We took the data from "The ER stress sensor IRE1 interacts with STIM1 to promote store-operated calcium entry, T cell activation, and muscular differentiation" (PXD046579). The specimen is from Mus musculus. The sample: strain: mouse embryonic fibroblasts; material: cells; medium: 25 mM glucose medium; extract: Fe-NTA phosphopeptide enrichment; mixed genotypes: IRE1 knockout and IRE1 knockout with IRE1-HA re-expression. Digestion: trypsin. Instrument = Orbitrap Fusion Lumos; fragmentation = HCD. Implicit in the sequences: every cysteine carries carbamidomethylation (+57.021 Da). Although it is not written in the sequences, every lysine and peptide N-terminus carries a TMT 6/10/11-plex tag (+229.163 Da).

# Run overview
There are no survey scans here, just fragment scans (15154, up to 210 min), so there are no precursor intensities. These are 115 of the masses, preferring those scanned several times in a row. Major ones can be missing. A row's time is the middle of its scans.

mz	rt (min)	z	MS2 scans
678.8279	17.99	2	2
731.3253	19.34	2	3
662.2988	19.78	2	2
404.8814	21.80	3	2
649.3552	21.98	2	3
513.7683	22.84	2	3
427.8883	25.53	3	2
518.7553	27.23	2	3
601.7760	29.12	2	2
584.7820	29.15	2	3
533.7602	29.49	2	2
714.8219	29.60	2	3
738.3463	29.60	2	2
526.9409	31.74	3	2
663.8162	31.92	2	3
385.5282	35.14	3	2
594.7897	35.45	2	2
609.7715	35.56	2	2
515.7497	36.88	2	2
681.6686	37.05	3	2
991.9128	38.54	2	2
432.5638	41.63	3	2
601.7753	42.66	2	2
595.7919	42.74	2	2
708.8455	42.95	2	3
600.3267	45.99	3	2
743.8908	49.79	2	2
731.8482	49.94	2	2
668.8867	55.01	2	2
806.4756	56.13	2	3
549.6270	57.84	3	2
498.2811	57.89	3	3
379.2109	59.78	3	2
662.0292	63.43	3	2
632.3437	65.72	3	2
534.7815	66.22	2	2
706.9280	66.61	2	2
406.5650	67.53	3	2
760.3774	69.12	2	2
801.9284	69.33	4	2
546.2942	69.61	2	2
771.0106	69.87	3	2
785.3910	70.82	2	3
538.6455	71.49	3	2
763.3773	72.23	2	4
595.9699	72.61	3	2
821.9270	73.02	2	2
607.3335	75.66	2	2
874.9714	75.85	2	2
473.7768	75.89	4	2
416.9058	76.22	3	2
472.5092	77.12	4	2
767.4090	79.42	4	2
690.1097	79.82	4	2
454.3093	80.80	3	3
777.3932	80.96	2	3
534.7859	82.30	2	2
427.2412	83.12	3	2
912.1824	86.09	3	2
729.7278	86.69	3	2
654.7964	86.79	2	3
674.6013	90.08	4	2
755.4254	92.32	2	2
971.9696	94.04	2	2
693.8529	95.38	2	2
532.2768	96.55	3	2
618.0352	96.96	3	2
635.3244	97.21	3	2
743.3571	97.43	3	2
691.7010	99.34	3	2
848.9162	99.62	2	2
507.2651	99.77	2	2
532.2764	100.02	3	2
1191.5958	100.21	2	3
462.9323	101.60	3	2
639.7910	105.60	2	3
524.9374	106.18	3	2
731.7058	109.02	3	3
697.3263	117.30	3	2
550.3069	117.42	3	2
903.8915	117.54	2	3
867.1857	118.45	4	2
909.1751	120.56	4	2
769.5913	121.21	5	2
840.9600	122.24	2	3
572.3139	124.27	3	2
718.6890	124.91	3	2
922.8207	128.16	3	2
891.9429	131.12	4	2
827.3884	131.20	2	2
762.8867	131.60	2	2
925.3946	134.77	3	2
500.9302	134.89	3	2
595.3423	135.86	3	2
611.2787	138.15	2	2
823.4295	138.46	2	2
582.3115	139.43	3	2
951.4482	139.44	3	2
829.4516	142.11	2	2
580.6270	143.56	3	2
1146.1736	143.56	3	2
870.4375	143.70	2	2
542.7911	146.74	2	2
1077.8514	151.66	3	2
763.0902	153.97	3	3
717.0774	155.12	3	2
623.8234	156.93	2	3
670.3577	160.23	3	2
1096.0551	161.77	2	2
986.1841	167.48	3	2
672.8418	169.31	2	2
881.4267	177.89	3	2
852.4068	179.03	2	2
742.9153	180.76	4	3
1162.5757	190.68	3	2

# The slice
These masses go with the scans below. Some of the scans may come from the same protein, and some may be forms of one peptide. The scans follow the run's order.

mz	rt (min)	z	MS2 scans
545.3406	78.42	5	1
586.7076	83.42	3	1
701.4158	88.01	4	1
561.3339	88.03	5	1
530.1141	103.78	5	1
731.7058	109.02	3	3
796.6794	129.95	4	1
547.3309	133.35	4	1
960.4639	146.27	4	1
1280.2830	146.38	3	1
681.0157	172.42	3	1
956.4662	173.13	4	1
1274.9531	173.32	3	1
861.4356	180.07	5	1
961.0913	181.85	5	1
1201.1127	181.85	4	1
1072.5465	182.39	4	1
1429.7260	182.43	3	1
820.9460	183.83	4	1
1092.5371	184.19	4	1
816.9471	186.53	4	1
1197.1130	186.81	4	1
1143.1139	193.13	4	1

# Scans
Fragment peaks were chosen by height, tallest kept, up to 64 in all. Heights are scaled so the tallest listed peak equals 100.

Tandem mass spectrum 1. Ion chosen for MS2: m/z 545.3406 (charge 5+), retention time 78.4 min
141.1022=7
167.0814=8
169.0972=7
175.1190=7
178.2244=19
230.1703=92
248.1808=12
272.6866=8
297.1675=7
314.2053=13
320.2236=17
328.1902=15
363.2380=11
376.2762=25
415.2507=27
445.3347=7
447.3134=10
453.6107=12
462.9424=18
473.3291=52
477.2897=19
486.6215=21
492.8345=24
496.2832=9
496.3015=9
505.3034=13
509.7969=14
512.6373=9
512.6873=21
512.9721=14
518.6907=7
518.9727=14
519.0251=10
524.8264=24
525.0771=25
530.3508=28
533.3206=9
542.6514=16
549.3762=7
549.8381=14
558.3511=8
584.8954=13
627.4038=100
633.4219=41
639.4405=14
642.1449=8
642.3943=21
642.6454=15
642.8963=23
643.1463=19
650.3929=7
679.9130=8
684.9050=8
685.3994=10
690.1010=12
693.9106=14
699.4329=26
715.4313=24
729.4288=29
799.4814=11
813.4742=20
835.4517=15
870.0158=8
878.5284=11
Matches:
- RTSPSKPSSAPALKPGPK | near certain, 99%
Source protein: Microtubule-associated protein 4 (Map4, P27546)
Annotated peaks: 376.2762 [y1] | 473.3291 [y2] | 530.3508 [y3] | 627.4038 [y4] | 314.2053 [y4++] | 492.8345 [y5++] | 549.3762 [y6++] | 584.8954 [y7++] | 633.4219 [y8++] | 558.3511 [b6++] | 650.3929 [b8++] | 693.9106 [b9++] | 462.9424 [b9+++] | 729.4288 [b10++] | 486.6215 [b10+++] | 518.9727 [b11+++] | 813.4742 [b12++] | 542.6514 [b12+++] | 870.0158 [b13++] | 699.4329 [b14+++] | 549.8381 [b6-NH3++] | 684.9050 [b9-H2O++] | 685.3994 [b9-NH3++] | 141.1022 [internal-AP-CO] | 169.0972 [internal-AP] | 639.4405 [internal-PALK] | 230.1703 [cleaved tag]

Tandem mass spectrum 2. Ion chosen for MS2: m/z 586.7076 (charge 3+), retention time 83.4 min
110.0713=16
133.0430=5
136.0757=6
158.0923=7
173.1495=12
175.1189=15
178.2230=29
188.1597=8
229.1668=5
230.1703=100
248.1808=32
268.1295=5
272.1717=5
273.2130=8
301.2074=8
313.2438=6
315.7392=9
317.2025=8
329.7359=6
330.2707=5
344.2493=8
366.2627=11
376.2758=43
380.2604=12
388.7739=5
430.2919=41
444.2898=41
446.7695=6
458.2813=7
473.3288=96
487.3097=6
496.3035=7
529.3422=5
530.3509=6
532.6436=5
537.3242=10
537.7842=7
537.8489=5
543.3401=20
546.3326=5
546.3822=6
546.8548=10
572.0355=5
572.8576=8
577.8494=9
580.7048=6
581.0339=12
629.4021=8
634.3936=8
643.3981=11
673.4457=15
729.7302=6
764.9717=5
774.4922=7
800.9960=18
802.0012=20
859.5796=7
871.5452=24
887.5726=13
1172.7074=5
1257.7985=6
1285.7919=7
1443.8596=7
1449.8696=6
Matches:
- AKTQPTSLPK | near certain, 99%
Source protein: Microtubule-associated protein 4 (Map4, P27546)
Annotated peaks: 376.2758 [y1] | 473.3288 [y2] | 673.4457 [y4] | 774.4922 [y5] | 871.5452 [y6] | 301.2074 [b1] | 329.7359 [b2++] | 380.2604 [b3++] | 887.5726 [b4] | 444.2898 [b4++] | 543.3401 [b6++] | 1172.7074 [b7] | 1285.7919 [b8] | 643.3981 [b8++] | 577.8494 [b7-H2O++] | 634.3936 [b8-H2O++] | 273.2130 [a1] | 859.5796 [a4] | 1257.7985 [a8] | 580.7048 [parent-H2O+++] | 581.0339 [parent-NH3+++] | 230.1703 [cleaved tag]

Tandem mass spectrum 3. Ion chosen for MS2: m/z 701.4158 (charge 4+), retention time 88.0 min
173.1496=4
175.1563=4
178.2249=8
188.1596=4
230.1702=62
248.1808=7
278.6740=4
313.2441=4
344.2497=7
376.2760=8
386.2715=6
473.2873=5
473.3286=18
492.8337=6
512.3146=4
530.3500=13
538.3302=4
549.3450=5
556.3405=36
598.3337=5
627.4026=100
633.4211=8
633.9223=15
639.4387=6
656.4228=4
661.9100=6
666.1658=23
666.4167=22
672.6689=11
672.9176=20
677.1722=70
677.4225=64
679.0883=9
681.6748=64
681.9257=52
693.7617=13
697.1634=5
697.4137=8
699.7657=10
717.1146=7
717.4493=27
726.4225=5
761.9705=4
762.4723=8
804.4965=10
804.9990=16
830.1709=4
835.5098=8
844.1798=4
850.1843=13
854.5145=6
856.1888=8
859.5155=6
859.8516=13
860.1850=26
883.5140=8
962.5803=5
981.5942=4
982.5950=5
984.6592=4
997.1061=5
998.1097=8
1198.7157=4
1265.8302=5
Compared with scan 1, this peptide measures about 79.97 Da heavier. Recurring here: scan 1's y1, y2, y3, y4, y5++ and y8++. Moved by the same mass, divided by the ion's charge: that scan's b6++ to 598.3337.
Matches:
- RTS[Phospho]PSKPSSAPALKPGPK | very likely, 90%
- RT[Phospho]SPSKPSSAPALKPGPK | long shot, 10%
Too few site-determining ions to place the modification firmly.
Source protein: Microtubule-associated protein 4 (Map4, P27546)
Annotated peaks (best match): 376.2760 [y1] | 473.3286 [y2] | 530.3500 [y3] | 627.4026 [y4] | 984.6592 [y5] | 492.8337 [y5++] | 1265.8302 [y8] | 633.4211 [y8++] | 804.4965 [y12++] | 717.1146 [y15+++] | 386.2715 [b1] | 598.3337 [b6++] | 556.3405 [b3-H3PO4] | 278.6740 [b3-H3PO4++] | 549.3450 [b6-H3PO4++] | 697.1634 [parent-NH3++++] | 639.4387 [internal-PALK] | 230.1702 [cleaved tag] | 697.4137 [parent-NH3++++ isotope] | 804.9990 [y12++ isotope]

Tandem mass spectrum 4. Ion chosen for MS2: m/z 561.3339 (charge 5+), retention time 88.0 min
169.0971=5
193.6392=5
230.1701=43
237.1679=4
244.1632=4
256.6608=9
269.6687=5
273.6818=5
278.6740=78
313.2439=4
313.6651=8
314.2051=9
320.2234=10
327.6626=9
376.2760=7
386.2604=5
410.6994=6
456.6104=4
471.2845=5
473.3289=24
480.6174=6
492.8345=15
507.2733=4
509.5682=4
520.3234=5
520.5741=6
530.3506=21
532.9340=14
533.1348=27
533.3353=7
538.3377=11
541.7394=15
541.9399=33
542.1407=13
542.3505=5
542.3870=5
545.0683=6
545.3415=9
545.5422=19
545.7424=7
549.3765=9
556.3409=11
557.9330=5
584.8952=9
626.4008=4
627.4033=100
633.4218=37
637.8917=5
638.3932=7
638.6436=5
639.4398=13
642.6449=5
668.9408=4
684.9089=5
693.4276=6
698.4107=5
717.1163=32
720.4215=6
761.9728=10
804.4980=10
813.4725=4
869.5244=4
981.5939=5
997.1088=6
The same neutral mass as scan 3, at another charge and at about the same time. The peaks in common include that scan's y1, y2, y3, y4, y5++, y8++, y12++ and y15+++.
Matches:
- RTS[Phospho]PSKPSSAPALKPGPK | very likely, 95%
Source protein: Microtubule-associated protein 4 (Map4, P27546)
Annotated peaks: 376.2760 [y1] | 473.3289 [y2] | 237.1679 [y2++] | 530.3506 [y3] | 627.4033 [y4] | 314.2051 [y4++] | 492.8345 [y5++] | 549.3765 [y6++] | 584.8952 [y7++] | 633.4218 [y8++] | 668.9408 [y9++] | 804.4980 [y12++] | 717.1163 [y15+++] | 193.6392 [b1++] | 244.1632 [b2++] | 327.6626 [b3++] | 556.3409 [b3-H3PO4] | 278.6740 [b3-H3PO4++] | 410.6994 [b5-H2O++] | 684.9089 [b9-H3PO4++] | 720.4215 [b10-H3PO4++] | 541.7394 [parent-H3PO4^5] | 557.9330 [parent-NH3^5] | 169.0971 [internal-AP] | 542.3505 [internal-PSK] | 542.3870 [internal-ALK] | 639.4398 [internal-PALK] | 813.4725 [internal-PSKPSS] | 230.1701 [cleaved tag] | 541.9399 [parent-H3PO4^5 isotope] | 542.1407 [parent-H3PO4^5 2nd isotope]

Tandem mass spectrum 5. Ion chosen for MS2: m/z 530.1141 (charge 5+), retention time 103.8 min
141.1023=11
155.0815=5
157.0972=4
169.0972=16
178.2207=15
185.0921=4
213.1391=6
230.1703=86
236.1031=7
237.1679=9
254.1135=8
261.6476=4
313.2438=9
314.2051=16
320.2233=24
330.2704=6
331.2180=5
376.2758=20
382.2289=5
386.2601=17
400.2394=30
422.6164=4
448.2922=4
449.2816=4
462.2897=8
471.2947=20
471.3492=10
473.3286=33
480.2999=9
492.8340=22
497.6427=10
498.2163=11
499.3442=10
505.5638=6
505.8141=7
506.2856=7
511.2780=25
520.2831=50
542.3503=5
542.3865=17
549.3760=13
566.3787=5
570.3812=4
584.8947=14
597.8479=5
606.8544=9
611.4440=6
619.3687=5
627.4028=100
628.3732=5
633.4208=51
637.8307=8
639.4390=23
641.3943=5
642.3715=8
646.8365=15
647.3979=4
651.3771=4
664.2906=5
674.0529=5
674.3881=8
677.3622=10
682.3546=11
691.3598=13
Relative to scan 4, this peptide measures about 156.10 Da lighter. The peaks in common include scan 4's y2, y2++, y4, y4++, y5++, y6++, y7++ and y8++.
Matches:
- TS[Phospho]PSKPSSAPALKPGPK | very likely, 95%
Source protein: Microtubule-associated protein 4 (Map4, P27546)
Annotated peaks: 376.2758 [y1] | 473.3286 [y2] | 237.1679 [y2++] | 627.4028 [y4] | 314.2051 [y4++] | 492.8340 [y5++] | 549.3760 [y6++] | 584.8947 [y7++] | 633.4208 [y8++] | 422.6164 [y8+++] | 331.2180 [b1] | 498.2163 [b2] | 520.2831 [b5++] | 691.3598 [b9++] | 674.0529 [b13+++] | 400.2394 [b2-H3PO4] | 664.2906 [b4-H2O] | 471.2947 [b5-H3PO4++] | 511.2780 [b5-H2O++] | 606.8544 [b8-H3PO4++] | 646.8365 [b8-H2O++] | 642.3715 [b9-H3PO4++] | 682.3546 [b9-H2O++] | 141.1023 [internal-AP-CO] | 155.0815 [internal-PG] | 157.0972 [internal-PS-CO] | 169.0972 [internal-AP] | 185.0921 [internal-PS] | 471.3492 [internal-LK] | 542.3503 [internal-PSK] | 542.3865 [internal-ALK] | 639.4390 [internal-PALK] | 230.1703 [cleaved tag] | 674.3881 [b13+++ isotope]

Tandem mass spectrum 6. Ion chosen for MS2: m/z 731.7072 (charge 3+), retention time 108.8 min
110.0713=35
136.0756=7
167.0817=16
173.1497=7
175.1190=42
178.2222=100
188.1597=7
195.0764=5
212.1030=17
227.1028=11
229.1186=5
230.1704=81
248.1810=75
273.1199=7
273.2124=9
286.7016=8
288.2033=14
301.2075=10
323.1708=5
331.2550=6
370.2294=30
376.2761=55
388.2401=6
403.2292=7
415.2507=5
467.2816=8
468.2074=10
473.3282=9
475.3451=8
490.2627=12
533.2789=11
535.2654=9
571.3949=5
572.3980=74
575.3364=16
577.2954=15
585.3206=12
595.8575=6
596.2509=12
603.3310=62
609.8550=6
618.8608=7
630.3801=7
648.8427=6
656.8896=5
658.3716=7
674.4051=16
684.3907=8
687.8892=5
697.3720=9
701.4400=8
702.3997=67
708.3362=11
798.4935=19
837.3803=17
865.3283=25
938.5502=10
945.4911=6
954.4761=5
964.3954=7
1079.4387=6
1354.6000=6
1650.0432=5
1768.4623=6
Matches:
- GQSTVPPCTAS[Phospho]PEPVK | very likely, 95%
Source protein: Microtubule-associated protein 4 (Map4, P27546)
Annotated peaks: 376.2761 [y1] | 475.3451 [y2] | 572.3980 [y3] | 286.7016 [y3++] | 701.4400 [y4] | 798.4935 [y5] | 415.2507 [b2] | 603.3310 [b4] | 702.3997 [b5] | 938.5502 [y7-H3PO4] | 648.8427 [y10-H3PO4++] | 697.3720 [y11-H3PO4++] | 585.3206 [b4-H2O] | 684.3907 [b5-H2O] | 575.3364 [a4] | 674.4051 [a5] | 230.1704 [cleaved tag]

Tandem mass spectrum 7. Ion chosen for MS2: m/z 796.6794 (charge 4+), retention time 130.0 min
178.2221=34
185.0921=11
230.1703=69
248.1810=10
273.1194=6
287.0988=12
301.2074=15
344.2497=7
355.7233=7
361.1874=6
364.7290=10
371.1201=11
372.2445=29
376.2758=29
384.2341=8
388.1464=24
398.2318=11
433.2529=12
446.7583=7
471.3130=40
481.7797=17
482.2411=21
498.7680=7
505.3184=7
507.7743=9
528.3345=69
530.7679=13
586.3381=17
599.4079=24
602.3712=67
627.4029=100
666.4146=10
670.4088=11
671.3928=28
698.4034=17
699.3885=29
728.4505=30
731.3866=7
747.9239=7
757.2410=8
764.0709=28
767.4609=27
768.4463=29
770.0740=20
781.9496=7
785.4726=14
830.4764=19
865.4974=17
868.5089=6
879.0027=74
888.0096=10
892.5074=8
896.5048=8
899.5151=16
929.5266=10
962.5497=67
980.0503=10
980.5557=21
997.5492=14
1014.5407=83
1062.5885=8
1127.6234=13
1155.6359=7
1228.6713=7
Matches:
- AAVGVTGNDITTPPNKEPPPS[Phospho]PEK | near certain, 99%
Source protein: Microtubule-associated protein 4 (Map4, P27546)
Annotated peaks: 376.2758 [y1] | 505.3184 [y2] | 602.3712 [y3] | 482.2411 [y6++] | 530.7679 [y7++] | 301.2074 [b1] | 372.2445 [b2] | 471.3130 [b3] | 528.3345 [b4] | 627.4029 [b5] | 728.4505 [b6] | 785.4726 [b7] | 899.5151 [b8] | 1014.5407 [b9] | 1127.6234 [b10] | 1228.6713 [b11] | 1062.5885 [b17++] | 671.3928 [y4-H3PO4] | 768.4463 [y5-H3PO4] | 865.4974 [y6-H3PO4] | 433.2529 [y6-H3PO4++] | 962.5497 [y7-H3PO4] | 481.7797 [y7-H3PO4++] | 781.9496 [y10-H3PO4++] | 830.4764 [y11-H3PO4++] | 879.0027 [y12-H3PO4++] | 929.5266 [y13-H3PO4++] | 980.0503 [y14-H3PO4++] | 767.4609 [b7-H2O] | 344.2497 [a2] | 599.4079 [a5] | 273.1194 [internal-TGN] | 287.0988 [internal-GND] | 388.1464 [internal-TGND] | 666.4146 [internal-PPNK] | 698.4034 [internal-PNKE] | 892.5074 [internal-PPNKEP] | 230.1703 [cleaved tag] | 980.5557 [y14-H3PO4++ isotope]

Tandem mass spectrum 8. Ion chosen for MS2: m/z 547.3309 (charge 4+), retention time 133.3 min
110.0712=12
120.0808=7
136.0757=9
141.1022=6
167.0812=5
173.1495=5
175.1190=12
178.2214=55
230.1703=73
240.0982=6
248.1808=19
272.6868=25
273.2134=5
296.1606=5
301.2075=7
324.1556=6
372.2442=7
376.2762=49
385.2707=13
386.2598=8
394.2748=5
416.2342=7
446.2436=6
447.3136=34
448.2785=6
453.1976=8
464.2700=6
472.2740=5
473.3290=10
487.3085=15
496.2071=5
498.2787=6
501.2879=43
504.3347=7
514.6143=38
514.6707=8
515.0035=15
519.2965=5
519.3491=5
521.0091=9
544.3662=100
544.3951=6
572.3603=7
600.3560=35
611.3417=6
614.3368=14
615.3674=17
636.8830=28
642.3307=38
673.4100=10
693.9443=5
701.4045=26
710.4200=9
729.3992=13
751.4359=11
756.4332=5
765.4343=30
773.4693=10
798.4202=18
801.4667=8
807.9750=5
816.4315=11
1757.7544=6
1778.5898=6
Matches:
- AAEVESVKEQLPAK | near certain, 99%
Source protein: Microtubule-associated protein 4 (Map4, P27546)
Annotated peaks: 376.2762 [y1] | 447.3136 [y2] | 544.3662 [y3] | 272.6868 [y3++] | 301.2075 [b1] | 372.2442 [b2] | 501.2879 [b3] | 600.3560 [b4] | 729.3992 [b5] | 816.4315 [b6] | 636.8830 [b8++] | 701.4045 [b9++] | 765.4343 [b10++] | 798.4202 [b6-H2O] | 756.4332 [b10-H2O++] | 273.2134 [a1] | 572.3603 [a4] | 487.3085 [internal-KE] | 615.3674 [internal-KEQ] | 673.4100 [internal-ESVK] | 230.1703 [cleaved tag]

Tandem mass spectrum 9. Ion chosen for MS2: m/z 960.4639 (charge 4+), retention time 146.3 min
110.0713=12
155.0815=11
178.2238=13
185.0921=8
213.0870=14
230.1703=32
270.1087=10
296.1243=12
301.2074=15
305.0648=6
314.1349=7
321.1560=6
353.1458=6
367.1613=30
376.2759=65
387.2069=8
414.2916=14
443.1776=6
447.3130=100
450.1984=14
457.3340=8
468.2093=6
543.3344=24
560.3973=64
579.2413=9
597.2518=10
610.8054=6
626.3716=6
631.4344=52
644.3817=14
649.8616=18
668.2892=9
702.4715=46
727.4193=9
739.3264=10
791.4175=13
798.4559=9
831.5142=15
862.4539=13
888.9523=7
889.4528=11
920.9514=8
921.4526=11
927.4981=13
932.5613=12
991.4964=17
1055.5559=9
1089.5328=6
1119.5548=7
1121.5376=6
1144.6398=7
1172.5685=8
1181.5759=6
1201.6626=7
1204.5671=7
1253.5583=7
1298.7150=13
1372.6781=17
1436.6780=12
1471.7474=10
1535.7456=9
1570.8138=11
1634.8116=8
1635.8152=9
Matches:
- ALETM[Oxidation]AEQTTDVVHS[Phospho]PSTDTTPGPDTEAALAK | very likely, 90%
Source protein: Microtubule-associated protein 4 (Map4, P27546)
Annotated peaks: 376.2759 [y1] | 447.3130 [y2] | 560.3973 [y3] | 631.4344 [y4] | 702.4715 [y5] | 831.5142 [y6] | 932.5613 [y7] | 1144.6398 [y9] | 1201.6626 [y10] | 1298.7150 [y11] | 649.8616 [y11++] | 301.2074 [b1] | 414.2916 [b2] | 543.3344 [b3] | 644.3817 [b4] | 791.4175 [b5] | 862.4539 [b6] | 991.4964 [b7] | 1119.5548 [b8] | 1436.6780 [b11] | 1535.7456 [b12] | 1634.8116 [b13] | 626.3716 [b4-H2O] | 727.4193 [b5-CH4SO] | 798.4559 [b6-CH4SO] | 927.4981 [b7-CH4SO] | 1055.5559 [b8-CH4SO] | 1372.6781 [b11-CH4SO] | 1471.7474 [b12-CH4SO] | 1570.8138 [b13-CH4SO] | 920.9514 [b15-H3PO4++] | 155.0815 [internal-PG] | 185.0921 [internal-PS] | 213.0870 [internal-PD] | 270.1087 [internal-GPD] | 296.1243 [internal-PDT-H2O] | 305.0648 [internal-HS[Phospho]] | 314.1349 [internal-PDT] | 367.1613 [internal-PGPD] | 443.1776 [internal-PDTE] | 468.2093 [internal-PGPDT] | 597.2518 [internal-PGPDTE] | 110.0713 [immonium H] | 230.1703 [cleaved tag] | 921.4526 [b15-H3PO4++ isotope] | 1635.8152 [b13 isotope]

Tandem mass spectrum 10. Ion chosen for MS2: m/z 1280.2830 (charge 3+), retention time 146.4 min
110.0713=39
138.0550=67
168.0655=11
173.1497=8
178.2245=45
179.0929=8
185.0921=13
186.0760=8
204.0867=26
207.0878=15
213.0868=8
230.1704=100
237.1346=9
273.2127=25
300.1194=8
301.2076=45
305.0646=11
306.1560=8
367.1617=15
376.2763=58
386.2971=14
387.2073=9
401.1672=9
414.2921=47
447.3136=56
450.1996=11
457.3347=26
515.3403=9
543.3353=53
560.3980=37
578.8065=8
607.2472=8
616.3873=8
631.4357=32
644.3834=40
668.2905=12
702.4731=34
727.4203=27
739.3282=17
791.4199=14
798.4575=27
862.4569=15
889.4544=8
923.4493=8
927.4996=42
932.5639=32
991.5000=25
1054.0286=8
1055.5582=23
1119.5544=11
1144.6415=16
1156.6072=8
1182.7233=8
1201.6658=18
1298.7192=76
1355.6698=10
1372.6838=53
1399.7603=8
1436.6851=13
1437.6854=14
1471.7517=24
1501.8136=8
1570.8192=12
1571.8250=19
The same neutral mass as scan 9, at another charge and at about the same time. Recurring here: that scan's y2, y3, y4, y5, y7, y9, y10 and y11.
Matches:
- ALETM[Oxidation]AEQTTDVVHS[Phospho]PSTDTTPGPDTEAALAK | likely, 70%
- ALETM[Oxidation]AEQTTDVVHSPS[Phospho]TDTTPGPDTEAALAK | long shot, 10%
- ALETM[Oxidation]AEQTTDVVHSPSTDTT[Phospho]PGPDTEAALAK | long shot, 5%
- ALETM[Oxidation]AEQTTDVVHSPST[Phospho]DTTPGPDTEAALAK | long shot, 5%
Too few site-determining ions to place the modification firmly.
Source protein: Microtubule-associated protein 4 (Map4, P27546)
Annotated peaks (best match): 376.2763 [y1] | 447.3136 [y2] | 560.3980 [y3] | 631.4357 [y4] | 702.4731 [y5] | 932.5639 [y7] | 1144.6415 [y9] | 1201.6658 [y10] | 1298.7192 [y11] | 1399.7603 [y12] | 301.2076 [b1] | 414.2921 [b2] | 543.3353 [b3] | 644.3834 [b4] | 791.4199 [b5] | 862.4569 [b6] | 991.5000 [b7] | 1119.5544 [b8] | 1436.6851 [b11] | 1054.0286 [y19-H3PO4++] | 727.4203 [b5-CH4SO] | 798.4575 [b6-CH4SO] | 927.4996 [b7-CH4SO] | 1055.5582 [b8-CH4SO] | 1156.6072 [b9-CH4SO] | 1372.6838 [b11-CH4SO] | 1471.7517 [b12-CH4SO] | 1570.8192 [b13-CH4SO] | 273.2127 [a1] | 386.2971 [a2] | 515.3403 [a3] | 616.3873 [a4] | 185.0921 [internal-PS] | 213.0868 [internal-PD] | 237.1346 [internal-VH] | 305.0646 [internal-HS[Phospho]] | 367.1617 [internal-PGPD] | 401.1672 [internal-PSTD] | 110.0713 [immonium H] | 230.1704 [cleaved tag] | 1437.6854 [b11 isotope] | 1571.8250 [b13-CH4SO isotope]

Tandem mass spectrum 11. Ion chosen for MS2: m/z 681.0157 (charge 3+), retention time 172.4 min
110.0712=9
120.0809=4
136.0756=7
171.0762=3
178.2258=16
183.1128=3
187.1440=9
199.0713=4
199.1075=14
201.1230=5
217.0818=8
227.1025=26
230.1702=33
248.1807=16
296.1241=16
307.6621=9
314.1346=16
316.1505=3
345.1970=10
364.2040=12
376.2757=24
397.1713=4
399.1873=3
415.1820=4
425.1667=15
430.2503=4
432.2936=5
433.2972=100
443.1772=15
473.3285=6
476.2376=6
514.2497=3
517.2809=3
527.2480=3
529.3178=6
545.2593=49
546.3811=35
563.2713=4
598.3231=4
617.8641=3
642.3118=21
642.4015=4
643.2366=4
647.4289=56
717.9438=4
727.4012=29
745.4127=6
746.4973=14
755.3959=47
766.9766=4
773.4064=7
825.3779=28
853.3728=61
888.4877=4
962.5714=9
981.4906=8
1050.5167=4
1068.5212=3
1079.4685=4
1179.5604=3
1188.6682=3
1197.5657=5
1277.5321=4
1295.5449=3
Matches:
- DMS[Phospho]PLPESEVTLGK | near certain, 99%
Source protein: Microtubule-associated protein 4 (Map4, P27546)
Annotated peaks: 376.2757 [y1] | 433.2972 [y2] | 546.3811 [y3] | 647.4289 [y4] | 746.4973 [y5] | 962.5714 [y7] | 1188.6682 [y9] | 345.1970 [b1] | 476.2376 [b2] | 643.2366 [b3] | 853.3728 [b5] | 1079.4685 [b7] | 1295.5449 [b9] | 545.2593 [b3-H3PO4] | 642.3118 [b4-H3PO4] | 755.3959 [b5-H3PO4] | 981.4906 [b7-H3PO4] | 1068.5212 [b8-H3PO4] | 1197.5657 [b9-H3PO4] | 1277.5321 [b9-H2O] | 825.3779 [a5] | 183.1128 [internal-VT-H2O] | 199.0713 [internal-ES-H2O] | 199.1075 [internal-PE-CO] | 201.1230 [internal-VT] | 217.0818 [internal-ES] | 227.1025 [internal-PE] | 296.1241 [internal-PES-H2O] | 314.1346 [internal-PES] | 316.1505 [internal-SEV] | 443.1772 [internal-PESE] | 230.1702 [cleaved tag]

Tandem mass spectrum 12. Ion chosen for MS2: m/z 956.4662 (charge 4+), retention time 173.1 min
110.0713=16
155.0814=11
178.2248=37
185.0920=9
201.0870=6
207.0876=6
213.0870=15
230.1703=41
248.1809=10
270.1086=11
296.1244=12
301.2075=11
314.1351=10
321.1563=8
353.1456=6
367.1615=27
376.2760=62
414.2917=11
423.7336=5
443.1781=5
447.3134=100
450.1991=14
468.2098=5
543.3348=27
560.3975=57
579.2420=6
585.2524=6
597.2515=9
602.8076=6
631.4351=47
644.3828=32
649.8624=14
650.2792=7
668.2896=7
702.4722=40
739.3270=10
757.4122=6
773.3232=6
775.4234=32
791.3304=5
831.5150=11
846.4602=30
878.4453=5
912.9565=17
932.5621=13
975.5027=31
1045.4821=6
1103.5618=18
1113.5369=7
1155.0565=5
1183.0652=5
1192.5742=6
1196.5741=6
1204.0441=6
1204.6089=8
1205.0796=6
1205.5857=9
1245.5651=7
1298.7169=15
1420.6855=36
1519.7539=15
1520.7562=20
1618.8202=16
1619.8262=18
Relative to scan 9, the neutral mass is about 15.99 Da lighter. Recurring here: that scan's y2, y3, y4, y5, y6, y7, y11 and y11++. Moved by the same mass: that scan's b5 to 775.4234, b6 to 846.4602, b7 to 975.5027, b8 to 1103.5618, b11 to 1420.6855.
Matches:
- ALETMAEQTTDVVHS[Phospho]PSTDTTPGPDTEAALAK | very likely, 85%
- ALETMAEQTTDVVHSPSTDTT[Phospho]PGPDTEAALAK | long shot, 5%
Too few site-determining ions to place the modification firmly.
Source protein: Microtubule-associated protein 4 (Map4, P27546)
Annotated peaks (best match): 376.2760 [y1] | 447.3134 [y2] | 560.3975 [y3] | 631.4351 [y4] | 702.4722 [y5] | 831.5150 [y6] | 932.5621 [y7] | 1298.7169 [y11] | 649.8624 [y11++] | 301.2075 [b1] | 414.2917 [b2] | 543.3348 [b3] | 644.3828 [b4] | 775.4234 [b5] | 846.4602 [b6] | 975.5027 [b7] | 1103.5618 [b8] | 1204.6089 [b9] | 1420.6855 [b11] | 1519.7539 [b12] | 1618.8202 [b13] | 878.4453 [b14++] | 757.4122 [b5-H2O] | 912.9565 [b15-H3PO4++] | 1045.4821 [b17-NH3++] | 1204.0441 [b20-NH3++] | 155.0814 [internal-PG] | 185.0920 [internal-PS] | 201.0870 [internal-AE] | 213.0870 [internal-PD] | 270.1086 [internal-GPD] | 296.1244 [internal-PDT-H2O] | 314.1351 [internal-PDT] | 367.1615 [internal-PGPD] | 443.1781 [internal-PDTE] | 468.2098 [internal-PGPDT] | 585.2524 [internal-PDTEAA] | 597.2515 [internal-PGPDTE] | 110.0713 [immonium H] | 230.1703 [cleaved tag] | 1520.7562 [b12 isotope] | 1619.8262 [b13 isotope]

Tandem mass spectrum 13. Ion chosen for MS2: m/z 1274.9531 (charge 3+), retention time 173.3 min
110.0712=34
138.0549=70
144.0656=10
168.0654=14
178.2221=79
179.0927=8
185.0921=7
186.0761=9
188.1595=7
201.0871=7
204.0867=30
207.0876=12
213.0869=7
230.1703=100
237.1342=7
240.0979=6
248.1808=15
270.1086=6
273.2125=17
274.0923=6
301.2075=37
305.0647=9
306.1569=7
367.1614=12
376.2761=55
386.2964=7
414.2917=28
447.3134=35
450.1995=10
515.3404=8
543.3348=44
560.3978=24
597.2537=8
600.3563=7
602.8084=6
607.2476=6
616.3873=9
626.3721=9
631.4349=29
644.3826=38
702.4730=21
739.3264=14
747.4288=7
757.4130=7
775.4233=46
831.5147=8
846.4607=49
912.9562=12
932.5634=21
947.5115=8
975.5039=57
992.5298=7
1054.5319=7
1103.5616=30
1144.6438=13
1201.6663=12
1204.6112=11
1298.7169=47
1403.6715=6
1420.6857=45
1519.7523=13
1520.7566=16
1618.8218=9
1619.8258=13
Same neutral mass as scan 12, at another charge and at about the same time. Shared peaks include that scan's y1, y2, y3, y4, y5, y6, y7 and y11.
Matches:
- ALETMAEQTTDVVHS[Phospho]PSTDTTPGPDTEAALAK | very likely, 90%
Source protein: Microtubule-associated protein 4 (Map4, P27546)
Annotated peaks: 376.2761 [y1] | 447.3134 [y2] | 560.3978 [y3] | 631.4349 [y4] | 702.4730 [y5] | 831.5147 [y6] | 932.5634 [y7] | 1144.6438 [y9] | 1201.6663 [y10] | 1298.7169 [y11] | 301.2075 [b1] | 414.2917 [b2] | 543.3348 [b3] | 644.3826 [b4] | 775.4233 [b5] | 846.4607 [b6] | 975.5039 [b7] | 1103.5616 [b8] | 1204.6112 [b9] | 1420.6857 [b11] | 1519.7523 [b12] | 1618.8218 [b13] | 626.3721 [b4-H2O] | 757.4130 [b5-H2O] | 912.9562 [b15-H3PO4++] | 273.2125 [a1] | 386.2964 [a2] | 515.3404 [a3] | 616.3873 [a4] | 747.4288 [a5] | 947.5115 [a7] | 185.0921 [internal-PS] | 201.0871 [internal-AE] | 213.0869 [internal-PD] | 237.1342 [internal-VH] | 270.1086 [internal-GPD] | 305.0647 [internal-HS[Phospho]] | 367.1614 [internal-PGPD] | 597.2537 [internal-PGPDTE] | 110.0712 [immonium H] | 230.1703 [cleaved tag] | 1520.7566 [b12 isotope] | 1619.8258 [b13 isotope]

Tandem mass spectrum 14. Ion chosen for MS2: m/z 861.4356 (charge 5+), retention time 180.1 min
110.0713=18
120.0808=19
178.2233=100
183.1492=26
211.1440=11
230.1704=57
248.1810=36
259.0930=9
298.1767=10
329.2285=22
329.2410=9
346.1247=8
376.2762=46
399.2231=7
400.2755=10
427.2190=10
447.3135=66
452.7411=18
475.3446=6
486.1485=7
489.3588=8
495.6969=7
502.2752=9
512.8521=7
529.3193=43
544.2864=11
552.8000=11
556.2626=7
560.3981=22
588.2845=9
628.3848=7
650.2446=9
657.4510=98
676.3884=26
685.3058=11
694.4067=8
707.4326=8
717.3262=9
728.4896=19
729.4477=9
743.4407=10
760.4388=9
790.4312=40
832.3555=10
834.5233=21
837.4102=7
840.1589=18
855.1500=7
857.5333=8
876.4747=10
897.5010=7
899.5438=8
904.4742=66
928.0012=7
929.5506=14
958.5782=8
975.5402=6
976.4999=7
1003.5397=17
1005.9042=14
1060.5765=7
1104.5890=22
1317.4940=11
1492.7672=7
Matches:
- VAEFNNVTPLSEEEVTSVKDM[Oxidation]S[Phospho]PSAETEAPLAK | toss-up, 50%
- VAEFNNVTPLS[Phospho]EEEVTSVKDM[Oxidation]SPSAETEAPLAK | long shot, 15%
- VAEFNNVTPLSEEEVTSVKDM[Oxidation]SPS[Phospho]AETEAPLAK | long shot, 10%
- VAEFNNVTPLSEEEVTS[Phospho]VKDM[Oxidation]SPSAETEAPLAK | long shot, 10%
Too few site-determining ions to place the modification firmly.
Source protein: Microtubule-associated protein 4 (Map4, P27546)
Annotated peaks (best match): 376.2762 [y1] | 447.3135 [y2] | 560.3981 [y3] | 657.4510 [y4] | 329.2285 [y4++] | 728.4896 [y5] | 857.5333 [y6] | 958.5782 [y7] | 329.2410 [b1] | 400.2755 [b2] | 529.3193 [b3] | 676.3884 [b4] | 790.4312 [b5] | 904.4742 [b6] | 1003.5397 [b7] | 1104.5890 [b8] | 837.4102 [y14-H3PO4++] | 876.4747 [a6] | 183.1492 [internal-PL-CO] | 211.1440 [internal-PL] | 259.0930 [internal-EE] | 298.1767 [internal-VTP] | 346.1247 [internal-SEE] | 399.2231 [internal-TPLS] | 427.2190 [internal-PLSE] | 556.2626 [internal-PLSEE] | 685.3058 [internal-PLSEEE] | 120.0808 [immonium F] | 230.1704 [cleaved tag]

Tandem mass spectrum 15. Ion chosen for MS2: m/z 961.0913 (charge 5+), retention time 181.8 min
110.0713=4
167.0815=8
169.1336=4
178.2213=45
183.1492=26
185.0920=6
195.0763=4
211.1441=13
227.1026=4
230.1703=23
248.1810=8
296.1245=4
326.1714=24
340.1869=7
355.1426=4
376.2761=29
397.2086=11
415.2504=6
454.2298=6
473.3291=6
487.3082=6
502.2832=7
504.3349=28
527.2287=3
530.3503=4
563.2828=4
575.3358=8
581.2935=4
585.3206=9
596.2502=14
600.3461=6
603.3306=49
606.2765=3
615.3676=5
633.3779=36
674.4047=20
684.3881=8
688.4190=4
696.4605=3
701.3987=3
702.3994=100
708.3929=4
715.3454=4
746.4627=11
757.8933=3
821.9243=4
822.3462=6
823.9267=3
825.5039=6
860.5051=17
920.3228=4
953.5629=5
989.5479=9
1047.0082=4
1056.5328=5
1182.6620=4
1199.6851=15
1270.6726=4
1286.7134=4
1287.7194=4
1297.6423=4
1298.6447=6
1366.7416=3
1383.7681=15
Against scan 6, the neutral mass is about 2608.32 Da heavier. The peaks in common include that scan's b2, b4, b5 and y1.
Matches:
- GQSTVPPCTAS[Phospho]PEPVKAAEQM[Oxidation]STLPIDAPSPLENLEQK | likely, 65%
- GQSTVPPCTASPEPVKAAEQM[Oxidation]S[Phospho]TLPIDAPSPLENLEQK | long shot, 10%
- GQSTVPPCTASPEPVKAAEQM[Oxidation]ST[Phospho]LPIDAPSPLENLEQK | long shot, 5%
- GQSTVPPCT[Phospho]ASPEPVKAAEQM[Oxidation]STLPIDAPSPLENLEQK | long shot, 5%
Too few site-determining ions to place the modification firmly.
Source protein: Microtubule-associated protein 4 (Map4, P27546)
Annotated peaks (best match): 376.2761 [y1] | 504.3349 [y2] | 633.3779 [y3] | 746.4627 [y4] | 860.5051 [y5] | 989.5479 [y6] | 1199.6851 [y8] | 600.3461 [y8++] | 1286.7134 [y9] | 1383.7681 [y10] | 415.2504 [b2] | 502.2832 [b3] | 603.3306 [b4] | 702.3994 [b5] | 1056.5328 [b8] | 487.3082 [y2-NH3] | 615.3676 [y3-H2O] | 1182.6620 [y8-NH3] | 1366.7416 [y10-NH3] | 585.3206 [b4-H2O] | 684.3881 [b5-H2O] | 1297.6423 [b11-H3PO4] | 575.3358 [a4] | 674.4047 [a5] | 167.0815 [internal-PS-H2O] | 183.1492 [internal-LP-CO] | 185.0920 [internal-PS] | 211.1441 [internal-LP] | 227.1026 [internal-PE] | 326.1714 [internal-EPV] | 340.1869 [internal-PLE] | 355.1426 [internal-PPC] | 397.2086 [internal-PIDA] | 454.2298 [internal-PLEN] | 527.2287 [internal-PPCTA] | 581.2935 [internal-PIDAPS] | 696.4605 [internal-PVKAA] | 825.5039 [internal-PVKAAE] | 230.1703 [cleaved tag] | 1287.7194 [y9 isotope] | 1298.6447 [b11-H3PO4 isotope]

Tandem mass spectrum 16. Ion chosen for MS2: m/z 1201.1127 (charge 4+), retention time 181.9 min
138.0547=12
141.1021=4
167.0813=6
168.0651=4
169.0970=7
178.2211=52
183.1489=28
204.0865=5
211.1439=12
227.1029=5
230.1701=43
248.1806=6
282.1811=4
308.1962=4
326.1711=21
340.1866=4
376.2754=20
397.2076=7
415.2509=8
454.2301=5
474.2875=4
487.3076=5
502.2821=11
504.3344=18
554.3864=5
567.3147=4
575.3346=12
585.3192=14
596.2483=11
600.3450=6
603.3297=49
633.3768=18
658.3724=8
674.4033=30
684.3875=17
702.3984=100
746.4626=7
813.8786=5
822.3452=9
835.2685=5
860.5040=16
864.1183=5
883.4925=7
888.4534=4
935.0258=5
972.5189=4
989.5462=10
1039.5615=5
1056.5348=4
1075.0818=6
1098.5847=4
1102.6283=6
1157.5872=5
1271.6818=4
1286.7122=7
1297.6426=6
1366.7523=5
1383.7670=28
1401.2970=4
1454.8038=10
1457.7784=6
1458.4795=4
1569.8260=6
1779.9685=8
Relative to scan 6, this peptide measures about 2608.32 Da heavier. Shared peaks include that scan's b2, b4, b5 and y1.
Matches:
- GQSTVPPCTAS[Phospho]PEPVKAAEQM[Oxidation]STLPIDAPSPLENLEQK | likely, 80%
- GQSTVPPCTASPEPVKAAEQM[Oxidation]S[Phospho]TLPIDAPSPLENLEQK | long shot, 10%
- GQSTVPPCTASPEPVKAAEQM[Oxidation]ST[Phospho]LPIDAPSPLENLEQK | long shot, 5%
Too few site-determining ions to place the modification firmly.
Source protein: Microtubule-associated protein 4 (Map4, P27546)
Annotated peaks (best match): 376.2754 [y1] | 504.3344 [y2] | 633.3768 [y3] | 746.4626 [y4] | 860.5040 [y5] | 989.5462 [y6] | 1102.6283 [y7] | 600.3450 [y8++] | 1286.7122 [y9] | 1383.7670 [y10] | 1454.8038 [y11] | 1569.8260 [y12] | 1779.9685 [y14] | 415.2509 [b2] | 502.2821 [b3] | 603.3297 [b4] | 702.3984 [b5] | 1056.5348 [b8] | 1157.5872 [b9] | 487.3076 [y2-NH3] | 972.5189 [y6-NH3] | 1366.7523 [y10-NH3] | 585.3192 [b4-H2O] | 684.3875 [b5-H2O] | 1297.6426 [b11-H3PO4] | 474.2875 [a3] | 575.3346 [a4] | 674.4033 [a5] | 141.1021 [internal-AP-CO] | 169.0970 [internal-AP] | 183.1489 [internal-LP-CO] | 211.1439 [internal-LP] | 227.1029 [internal-PE] | 326.1711 [internal-EPV] | 340.1866 [internal-PLE] | 397.2076 [internal-PIDA] | 454.2301 [internal-PLEN] | 554.3864 [internal-PVK] | 567.3147 [internal-PLENL] | 230.1701 [cleaved tag]

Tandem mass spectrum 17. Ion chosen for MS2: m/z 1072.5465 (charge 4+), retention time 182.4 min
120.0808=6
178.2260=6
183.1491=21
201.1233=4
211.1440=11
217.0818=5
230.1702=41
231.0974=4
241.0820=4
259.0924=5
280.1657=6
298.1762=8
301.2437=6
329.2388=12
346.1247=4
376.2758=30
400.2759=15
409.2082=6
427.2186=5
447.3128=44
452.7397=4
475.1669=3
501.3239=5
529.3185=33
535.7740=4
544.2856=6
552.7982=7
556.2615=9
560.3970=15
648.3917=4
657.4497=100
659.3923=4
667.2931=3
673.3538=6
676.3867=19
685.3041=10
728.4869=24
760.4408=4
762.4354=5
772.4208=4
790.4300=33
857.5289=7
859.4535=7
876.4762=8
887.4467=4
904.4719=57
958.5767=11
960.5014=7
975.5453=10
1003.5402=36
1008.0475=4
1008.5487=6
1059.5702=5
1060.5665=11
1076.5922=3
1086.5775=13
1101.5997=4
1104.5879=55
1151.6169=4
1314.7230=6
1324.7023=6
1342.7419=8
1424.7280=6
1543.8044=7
Matches:
- VAEFNNVTPLSEEEVTSVKDMS[Phospho]PSAETEAPLAK | very likely, 90%
Source protein: Microtubule-associated protein 4 (Map4, P27546)
Annotated peaks: 376.2758 [y1] | 447.3128 [y2] | 560.3970 [y3] | 657.4497 [y4] | 728.4869 [y5] | 857.5289 [y6] | 958.5767 [y7] | 1342.7419 [y11] | 329.2388 [b1] | 400.2759 [b2] | 529.3185 [b3] | 676.3867 [b4] | 790.4300 [b5] | 904.4719 [b6] | 1003.5402 [b7] | 1104.5879 [b8] | 1314.7230 [b10] | 1008.0475 [y15-H3PO4++] | 1151.6169 [y18-H3PO4++] | 772.4208 [b5-H2O] | 887.4467 [b6-NH3] | 1086.5775 [b8-H2O] | 301.2437 [a1] | 501.3239 [a3] | 648.3917 [a4] | 762.4354 [a5] | 876.4762 [a6] | 975.5453 [a7] | 1076.5922 [a8] | 183.1491 [internal-PL-CO] | 201.1233 [internal-VT] | 211.1440 [internal-PL] | 217.0818 [internal-SE] | 231.0974 [internal-ET] | 241.0820 [internal-EE-H2O] | 259.0924 [internal-EE] | 280.1657 [internal-VTP-H2O] | 298.1762 [internal-VTP] | 346.1247 [internal-SEE] | 427.2186 [internal-PLSE] | 475.1669 [internal-SEEE] | 556.2615 [internal-PLSEE] | 659.3923 [internal-SVKD] | 685.3041 [internal-PLSEEE] | 120.0808 [immonium F] | 230.1702 [cleaved tag] | 1008.5487 [y15-H3PO4++ isotope]

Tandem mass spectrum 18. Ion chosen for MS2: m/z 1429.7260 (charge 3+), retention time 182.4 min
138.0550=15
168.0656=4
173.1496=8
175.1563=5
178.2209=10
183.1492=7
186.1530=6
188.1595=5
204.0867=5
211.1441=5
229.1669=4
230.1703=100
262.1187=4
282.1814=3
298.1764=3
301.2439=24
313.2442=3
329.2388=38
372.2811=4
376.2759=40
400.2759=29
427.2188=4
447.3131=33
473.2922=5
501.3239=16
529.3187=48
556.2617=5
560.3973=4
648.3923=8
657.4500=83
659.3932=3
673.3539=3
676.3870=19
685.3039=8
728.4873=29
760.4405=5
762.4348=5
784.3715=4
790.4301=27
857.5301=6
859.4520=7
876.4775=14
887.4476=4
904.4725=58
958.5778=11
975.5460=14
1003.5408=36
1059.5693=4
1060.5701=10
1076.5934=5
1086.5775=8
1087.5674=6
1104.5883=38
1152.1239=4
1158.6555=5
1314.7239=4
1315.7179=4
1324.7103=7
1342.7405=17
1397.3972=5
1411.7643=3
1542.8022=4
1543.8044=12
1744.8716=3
The same neutral mass as scan 17, at another charge and at about the same time. Shared peaks include scan 17's y1, y2, y3, y4, y5, y6, y7 and y11.
Matches:
- VAEFNNVTPLSEEEVTSVKDMS[Phospho]PSAETEAPLAK | very likely, 95%
Source protein: Microtubule-associated protein 4 (Map4, P27546)
Annotated peaks: 376.2759 [y1] | 447.3131 [y2] | 560.3973 [y3] | 657.4500 [y4] | 728.4873 [y5] | 857.5301 [y6] | 958.5778 [y7] | 1158.6555 [y9] | 1342.7405 [y11] | 329.2388 [b1] | 400.2759 [b2] | 529.3187 [b3] | 676.3870 [b4] | 790.4301 [b5] | 904.4725 [b6] | 1003.5408 [b7] | 1104.5883 [b8] | 1314.7239 [b10] | 1411.7643 [y12-H3PO4] | 1542.8022 [y13-H3PO4] | 887.4476 [b6-NH3] | 1086.5775 [b8-H2O] | 1087.5674 [b8-NH3] | 301.2439 [a1] | 372.2811 [a2] | 501.3239 [a3] | 648.3923 [a4] | 762.4348 [a5] | 876.4775 [a6] | 975.5460 [a7] | 1076.5934 [a8] | 183.1492 [internal-PL-CO] | 211.1441 [internal-PL] | 262.1187 [internal-FN] | 282.1814 [internal-APL] | 298.1764 [internal-VTP] | 427.2188 [internal-PLSE] | 473.2922 [internal-KD] | 556.2617 [internal-PLSEE] | 659.3932 [internal-SVKD] | 685.3039 [internal-PLSEEE] | 230.1703 [cleaved tag] | 1315.7179 [b10 isotope]

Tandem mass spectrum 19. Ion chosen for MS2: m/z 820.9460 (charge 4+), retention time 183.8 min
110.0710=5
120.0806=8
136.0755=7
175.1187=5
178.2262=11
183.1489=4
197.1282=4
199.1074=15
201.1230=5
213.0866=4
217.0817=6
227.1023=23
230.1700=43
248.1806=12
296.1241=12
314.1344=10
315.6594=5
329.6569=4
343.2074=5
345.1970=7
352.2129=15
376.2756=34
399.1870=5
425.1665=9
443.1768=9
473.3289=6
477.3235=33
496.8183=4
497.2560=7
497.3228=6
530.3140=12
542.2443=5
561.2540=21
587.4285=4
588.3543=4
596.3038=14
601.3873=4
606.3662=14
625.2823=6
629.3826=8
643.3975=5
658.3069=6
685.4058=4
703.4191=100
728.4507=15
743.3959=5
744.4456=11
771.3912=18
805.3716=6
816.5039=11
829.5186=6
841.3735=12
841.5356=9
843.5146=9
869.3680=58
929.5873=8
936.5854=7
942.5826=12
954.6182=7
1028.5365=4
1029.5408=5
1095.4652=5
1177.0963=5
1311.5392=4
Matches:
- DM[Oxidation]S[Phospho]PLPESEVTLGKDVVILPETK | near certain, 99%
Source protein: Microtubule-associated protein 4 (Map4, P27546)
Annotated peaks: 376.2756 [y1] | 477.3235 [y2] | 606.3662 [y3] | 703.4191 [y4] | 352.2129 [y4++] | 816.5039 [y5] | 929.5873 [y6] | 345.1970 [b1] | 869.3680 [b5] | 1095.4652 [b7] | 1311.5392 [b9] | 588.3543 [y3-H2O] | 685.4058 [y4-H2O] | 343.2074 [y4-H2O++] | 561.2540 [b3-H3PO4] | 658.3069 [b4-H3PO4] | 771.3912 [b5-H3PO4] | 805.3716 [b5-CH4SO] | 1028.5365 [b15-H3PO4++] | 841.3735 [a5] | 199.1074 [internal-PE-CO] | 201.1230 [internal-VT] | 217.0817 [internal-ES] | 227.1023 [internal-PE] | 296.1241 [internal-PES-H2O] | 314.1344 [internal-PES] | 443.1768 [internal-PESE] | 530.3140 [internal-GKD] | 542.2443 [internal-PESEV] | 629.3826 [internal-GKDV] | 643.3975 [internal-LGKD] | 230.1700 [cleaved tag]

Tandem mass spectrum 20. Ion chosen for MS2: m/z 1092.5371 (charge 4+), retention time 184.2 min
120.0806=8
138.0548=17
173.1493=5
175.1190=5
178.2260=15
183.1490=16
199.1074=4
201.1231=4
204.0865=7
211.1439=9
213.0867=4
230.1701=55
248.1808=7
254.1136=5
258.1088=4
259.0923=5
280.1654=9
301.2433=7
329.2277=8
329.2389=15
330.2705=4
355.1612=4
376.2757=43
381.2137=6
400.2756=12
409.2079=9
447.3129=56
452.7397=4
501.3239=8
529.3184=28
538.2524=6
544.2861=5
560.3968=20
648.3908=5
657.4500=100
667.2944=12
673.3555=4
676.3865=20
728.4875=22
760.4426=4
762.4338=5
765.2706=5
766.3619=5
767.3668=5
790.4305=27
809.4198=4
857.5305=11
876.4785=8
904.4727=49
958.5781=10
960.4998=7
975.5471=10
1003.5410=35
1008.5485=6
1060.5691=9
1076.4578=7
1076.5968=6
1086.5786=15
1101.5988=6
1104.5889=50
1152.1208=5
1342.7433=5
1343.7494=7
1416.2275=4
Matches:
- VAEFNNVTPLS[Phospho]EEEVTSVKDMS[Phospho]PSAETEAPLAK | long shot, 30%
- VAEFNNVTPLSEEEVTS[Phospho]VKDMS[Phospho]PSAETEAPLAK | long shot, 30%
- VAEFNNVTPLSEEEVT[Phospho]SVKDMS[Phospho]PSAETEAPLAK | long shot, 15%
- VAEFNNVTPLS[Phospho]EEEVTS[Phospho]VKDMSPSAETEAPLAK | long shot, 5%
Too few site-determining ions to place the modification firmly.
Source protein: Microtubule-associated protein 4 (Map4, P27546)
Annotated peaks (best match): 376.2757 [y1] | 447.3129 [y2] | 560.3968 [y3] | 657.4500 [y4] | 329.2277 [y4++] | 728.4875 [y5] | 857.5305 [y6] | 958.5781 [y7] | 1342.7433 [y11] | 329.2389 [b1] | 400.2756 [b2] | 529.3184 [b3] | 676.3865 [b4] | 790.4305 [b5] | 904.4727 [b6] | 1003.5410 [b7] | 1104.5889 [b8] | 1086.5786 [b8-H2O] | 301.2433 [a1] | 501.3239 [a3] | 648.3908 [a4] | 762.4338 [a5] | 876.4785 [a6] | 975.5471 [a7] | 1076.5968 [a8] | 183.1490 [internal-PL-CO] | 199.1074 [internal-TP] | 201.1231 [internal-VT] | 211.1439 [internal-PL] | 259.0923 [internal-EE] | 765.2706 [internal-PLS[Phospho]EEE] | 120.0806 [immonium F] | 230.1701 [cleaved tag] | 1343.7494 [y11 isotope]

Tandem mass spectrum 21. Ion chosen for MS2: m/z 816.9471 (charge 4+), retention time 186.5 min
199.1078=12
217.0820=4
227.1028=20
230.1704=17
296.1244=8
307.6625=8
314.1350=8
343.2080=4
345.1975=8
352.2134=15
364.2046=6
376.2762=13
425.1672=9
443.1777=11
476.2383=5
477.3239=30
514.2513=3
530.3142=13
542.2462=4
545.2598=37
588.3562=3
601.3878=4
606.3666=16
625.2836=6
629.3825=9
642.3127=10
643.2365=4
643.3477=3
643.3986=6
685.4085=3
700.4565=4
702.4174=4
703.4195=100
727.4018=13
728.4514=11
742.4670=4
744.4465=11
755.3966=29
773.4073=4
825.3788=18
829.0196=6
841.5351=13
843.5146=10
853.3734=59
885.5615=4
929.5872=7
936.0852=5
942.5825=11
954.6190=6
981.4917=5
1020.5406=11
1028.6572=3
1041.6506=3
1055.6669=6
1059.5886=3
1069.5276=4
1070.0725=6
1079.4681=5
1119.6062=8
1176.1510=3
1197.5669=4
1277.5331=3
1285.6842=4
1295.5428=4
Compared with scan 19, this peptide measures about 16.00 Da lighter. The peaks in common include scan 19's b1, y1, y2, y3, y4, y4++ and y6. Moved by the same mass: scan 19's b5 to 853.3734, b7 to 1079.4681, b9 to 1295.5428.
Matches:
- DMS[Phospho]PLPESEVTLGKDVVILPETK | near certain, 99%
Source protein: Microtubule-associated protein 4 (Map4, P27546)
Annotated peaks: 376.2762 [y1] | 477.3239 [y2] | 606.3666 [y3] | 703.4195 [y4] | 352.2134 [y4++] | 929.5872 [y6] | 1028.6572 [y7] | 829.0196 [y11++] | 885.5615 [y12++] | 936.0852 [y13++] | 345.1975 [b1] | 476.2383 [b2] | 643.2365 [b3] | 853.3734 [b5] | 1079.4681 [b7] | 1295.5428 [b9] | 1069.5276 [b15++] | 588.3562 [y3-H2O] | 685.4085 [y4-H2O] | 343.2080 [y4-H2O++] | 545.2598 [b3-H3PO4] | 642.3127 [b4-H3PO4] | 755.3966 [b5-H3PO4] | 981.4917 [b7-H3PO4] | 1197.5669 [b9-H3PO4] | 1277.5331 [b9-H2O] | 1020.5406 [b15-H3PO4++] | 1070.0725 [b16-H3PO4++] | 1119.6062 [b17-H3PO4++] | 1176.1510 [b18-H3PO4++] | 825.3788 [a5] | 199.1078 [internal-PE-CO] | 217.0820 [internal-ES] | 227.1028 [internal-PE] | 296.1244 [internal-PES-H2O] | 314.1350 [internal-PES] | 443.1777 [internal-PESE] | 530.3142 [internal-GKD] | 542.2462 [internal-PESEV] | 629.3825 [internal-GKDV] | 643.3986 [internal-LGKD] | 230.1704 [cleaved tag]

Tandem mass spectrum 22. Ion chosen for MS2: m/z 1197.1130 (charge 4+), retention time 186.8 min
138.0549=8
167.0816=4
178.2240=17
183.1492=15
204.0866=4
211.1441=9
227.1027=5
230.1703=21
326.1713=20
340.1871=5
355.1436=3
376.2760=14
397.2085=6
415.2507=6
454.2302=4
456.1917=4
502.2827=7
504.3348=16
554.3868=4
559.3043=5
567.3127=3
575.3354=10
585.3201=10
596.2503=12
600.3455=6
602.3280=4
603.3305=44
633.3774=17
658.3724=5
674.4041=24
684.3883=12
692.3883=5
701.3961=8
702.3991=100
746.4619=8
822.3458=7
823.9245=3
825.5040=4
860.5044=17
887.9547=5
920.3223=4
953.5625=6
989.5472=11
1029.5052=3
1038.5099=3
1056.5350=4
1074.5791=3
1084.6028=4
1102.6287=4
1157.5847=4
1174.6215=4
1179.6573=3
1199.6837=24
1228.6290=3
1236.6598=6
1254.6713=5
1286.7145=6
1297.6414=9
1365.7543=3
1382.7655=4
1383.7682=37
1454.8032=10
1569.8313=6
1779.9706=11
Against scan 6, this peptide measures about 2592.32 Da heavier. The peaks in common include that scan's b2, b4, b5 and y1.
Matches:
- GQSTVPPCTAS[Phospho]PEPVKAAEQMSTLPIDAPSPLENLEQK | near certain, 98%
Source protein: Microtubule-associated protein 4 (Map4, P27546)
Annotated peaks: 376.2760 [y1] | 504.3348 [y2] | 633.3774 [y3] | 746.4619 [y4] | 860.5044 [y5] | 989.5472 [y6] | 1102.6287 [y7] | 1199.6837 [y8] | 600.3455 [y8++] | 1286.7145 [y9] | 1383.7682 [y10] | 692.3883 [y10++] | 1454.8032 [y11] | 1569.8313 [y12] | 1779.9706 [y14] | 415.2507 [b2] | 502.2827 [b3] | 603.3305 [b4] | 702.3991 [b5] | 1056.5350 [b8] | 1157.5847 [b9] | 1228.6290 [b10] | 1365.7543 [y10-H2O] | 585.3201 [b4-H2O] | 684.3883 [b5-H2O] | 1297.6414 [b11-H3PO4] | 1074.5791 [b17-H3PO4++] | 1174.6215 [b19-H3PO4++] | 575.3354 [a4] | 674.4041 [a5] | 183.1492 [internal-LP-CO] | 211.1441 [internal-LP] | 227.1027 [internal-PE] | 326.1713 [internal-EPV] | 340.1871 [internal-PLE] | 355.1436 [internal-PPC] | 397.2085 [internal-PIDA] | 454.2302 [internal-PLEN] | 456.1917 [internal-PPCT] | 554.3868 [internal-PVK] | 567.3127 [internal-PLENL] | 825.5040 [internal-PVKAAE] | 230.1703 [cleaved tag]

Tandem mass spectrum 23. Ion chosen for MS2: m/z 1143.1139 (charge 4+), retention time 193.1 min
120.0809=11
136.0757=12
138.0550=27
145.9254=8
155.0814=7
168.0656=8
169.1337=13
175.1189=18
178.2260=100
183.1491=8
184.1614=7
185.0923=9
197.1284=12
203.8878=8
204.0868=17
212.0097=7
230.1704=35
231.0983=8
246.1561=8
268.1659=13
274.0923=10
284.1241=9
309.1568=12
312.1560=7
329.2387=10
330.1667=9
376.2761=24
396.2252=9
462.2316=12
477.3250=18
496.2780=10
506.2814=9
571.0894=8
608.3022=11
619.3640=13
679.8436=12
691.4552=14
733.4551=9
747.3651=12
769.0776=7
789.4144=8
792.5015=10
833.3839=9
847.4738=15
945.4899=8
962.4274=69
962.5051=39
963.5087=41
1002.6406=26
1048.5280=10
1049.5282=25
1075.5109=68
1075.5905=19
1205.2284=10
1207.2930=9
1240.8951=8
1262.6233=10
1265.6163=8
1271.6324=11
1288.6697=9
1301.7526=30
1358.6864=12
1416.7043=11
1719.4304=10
Matches:
- NDESSAEIPVAQETVVSETEVVLATEVVLPSDPITTLTK | very likely, 90%
Source protein: Microtubule-associated protein 4 (Map4, P27546)
Annotated peaks: 376.2761 [y1] | 477.3250 [y2] | 691.4552 [y4] | 792.5015 [y5] | 1002.6406 [y7] | 1301.7526 [y10] | 833.3839 [b6] | 962.4274 [b7] | 1075.5109 [b8] | 1271.6324 [b10] | 268.1659 [internal-PVA] | 312.1560 [internal-ETV-H2O] | 330.1667 [internal-ETV] | 396.2252 [internal-PVAQ] | 230.1704 [cleaved tag]

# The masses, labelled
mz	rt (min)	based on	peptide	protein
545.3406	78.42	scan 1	RTSPSKPSSAPALKPGPK	Map4
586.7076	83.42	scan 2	AKTQPTSLPK	Map4
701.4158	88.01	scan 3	RTS[Phospho]PSKPSSAPALKPGPK (site uncertain)	Map4
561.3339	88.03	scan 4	RTS[Phospho]PSKPSSAPALKPGPK	Map4
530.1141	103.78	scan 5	TS[Phospho]PSKPSSAPALKPGPK	Map4
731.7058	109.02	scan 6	GQSTVPPCTAS[Phospho]PEPVK	Map4
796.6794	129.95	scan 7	AAVGVTGNDITTPPNKEPPPS[Phospho]PEK	Map4
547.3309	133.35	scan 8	AAEVESVKEQLPAK	Map4
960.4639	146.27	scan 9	ALETM[Oxidation]AEQTTDVVHS[Phospho]PSTDTTPGPDTEAALAK	Map4
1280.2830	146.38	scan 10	ALETM[Oxidation]AEQTTDVVHS[Phospho]PSTDTTPGPDTEAALAK (site uncertain)	Map4
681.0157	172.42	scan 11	DMS[Phospho]PLPESEVTLGK	Map4
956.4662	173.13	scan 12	ALETMAEQTTDVVHS[Phospho]PSTDTTPGPDTEAALAK (site uncertain)	Map4
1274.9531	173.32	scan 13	ALETMAEQTTDVVHS[Phospho]PSTDTTPGPDTEAALAK	Map4
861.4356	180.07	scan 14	VAEFNNVTPLSEEEVTSVKDM[Oxidation]S[Phospho]PSAETEAPLAK (site uncertain)	Map4
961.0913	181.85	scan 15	GQSTVPPCTAS[Phospho]PEPVKAAEQM[Oxidation]STLPIDAPSPLENLEQK (site uncertain)	Map4
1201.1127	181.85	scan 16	GQSTVPPCTAS[Phospho]PEPVKAAEQM[Oxidation]STLPIDAPSPLENLEQK (site uncertain)	Map4
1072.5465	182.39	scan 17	VAEFNNVTPLSEEEVTSVKDMS[Phospho]PSAETEAPLAK	Map4
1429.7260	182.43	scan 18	VAEFNNVTPLSEEEVTSVKDMS[Phospho]PSAETEAPLAK	Map4
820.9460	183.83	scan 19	DM[Oxidation]S[Phospho]PLPESEVTLGKDVVILPETK	Map4
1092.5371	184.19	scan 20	VAEFNNVTPLS[Phospho]EEEVTSVKDMS[Phospho]PSAETEAPLAK (site uncertain)	Map4
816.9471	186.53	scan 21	DMS[Phospho]PLPESEVTLGKDVVILPETK	Map4
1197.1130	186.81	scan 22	GQSTVPPCTAS[Phospho]PEPVKAAEQMSTLPIDAPSPLENLEQK	Map4
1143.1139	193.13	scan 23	NDESSAEIPVAQETVVSETEVVLATEVVLPSDPITTLTK	Map4

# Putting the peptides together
- Scans 1, 2, 3, 4, 5, 6, 7, 8, 9, 10, 11, 12, 13, 14, 15, 16, 17, 18, 19, 20, 21, 22 and 23: 12 peptides of Microtubule-associated protein 4 (Map4, P27546). These scans cover residues 226-271, 392-430, 473-528, 588-625, 647-670, 688-697 and 758-775 of its 1125 residues.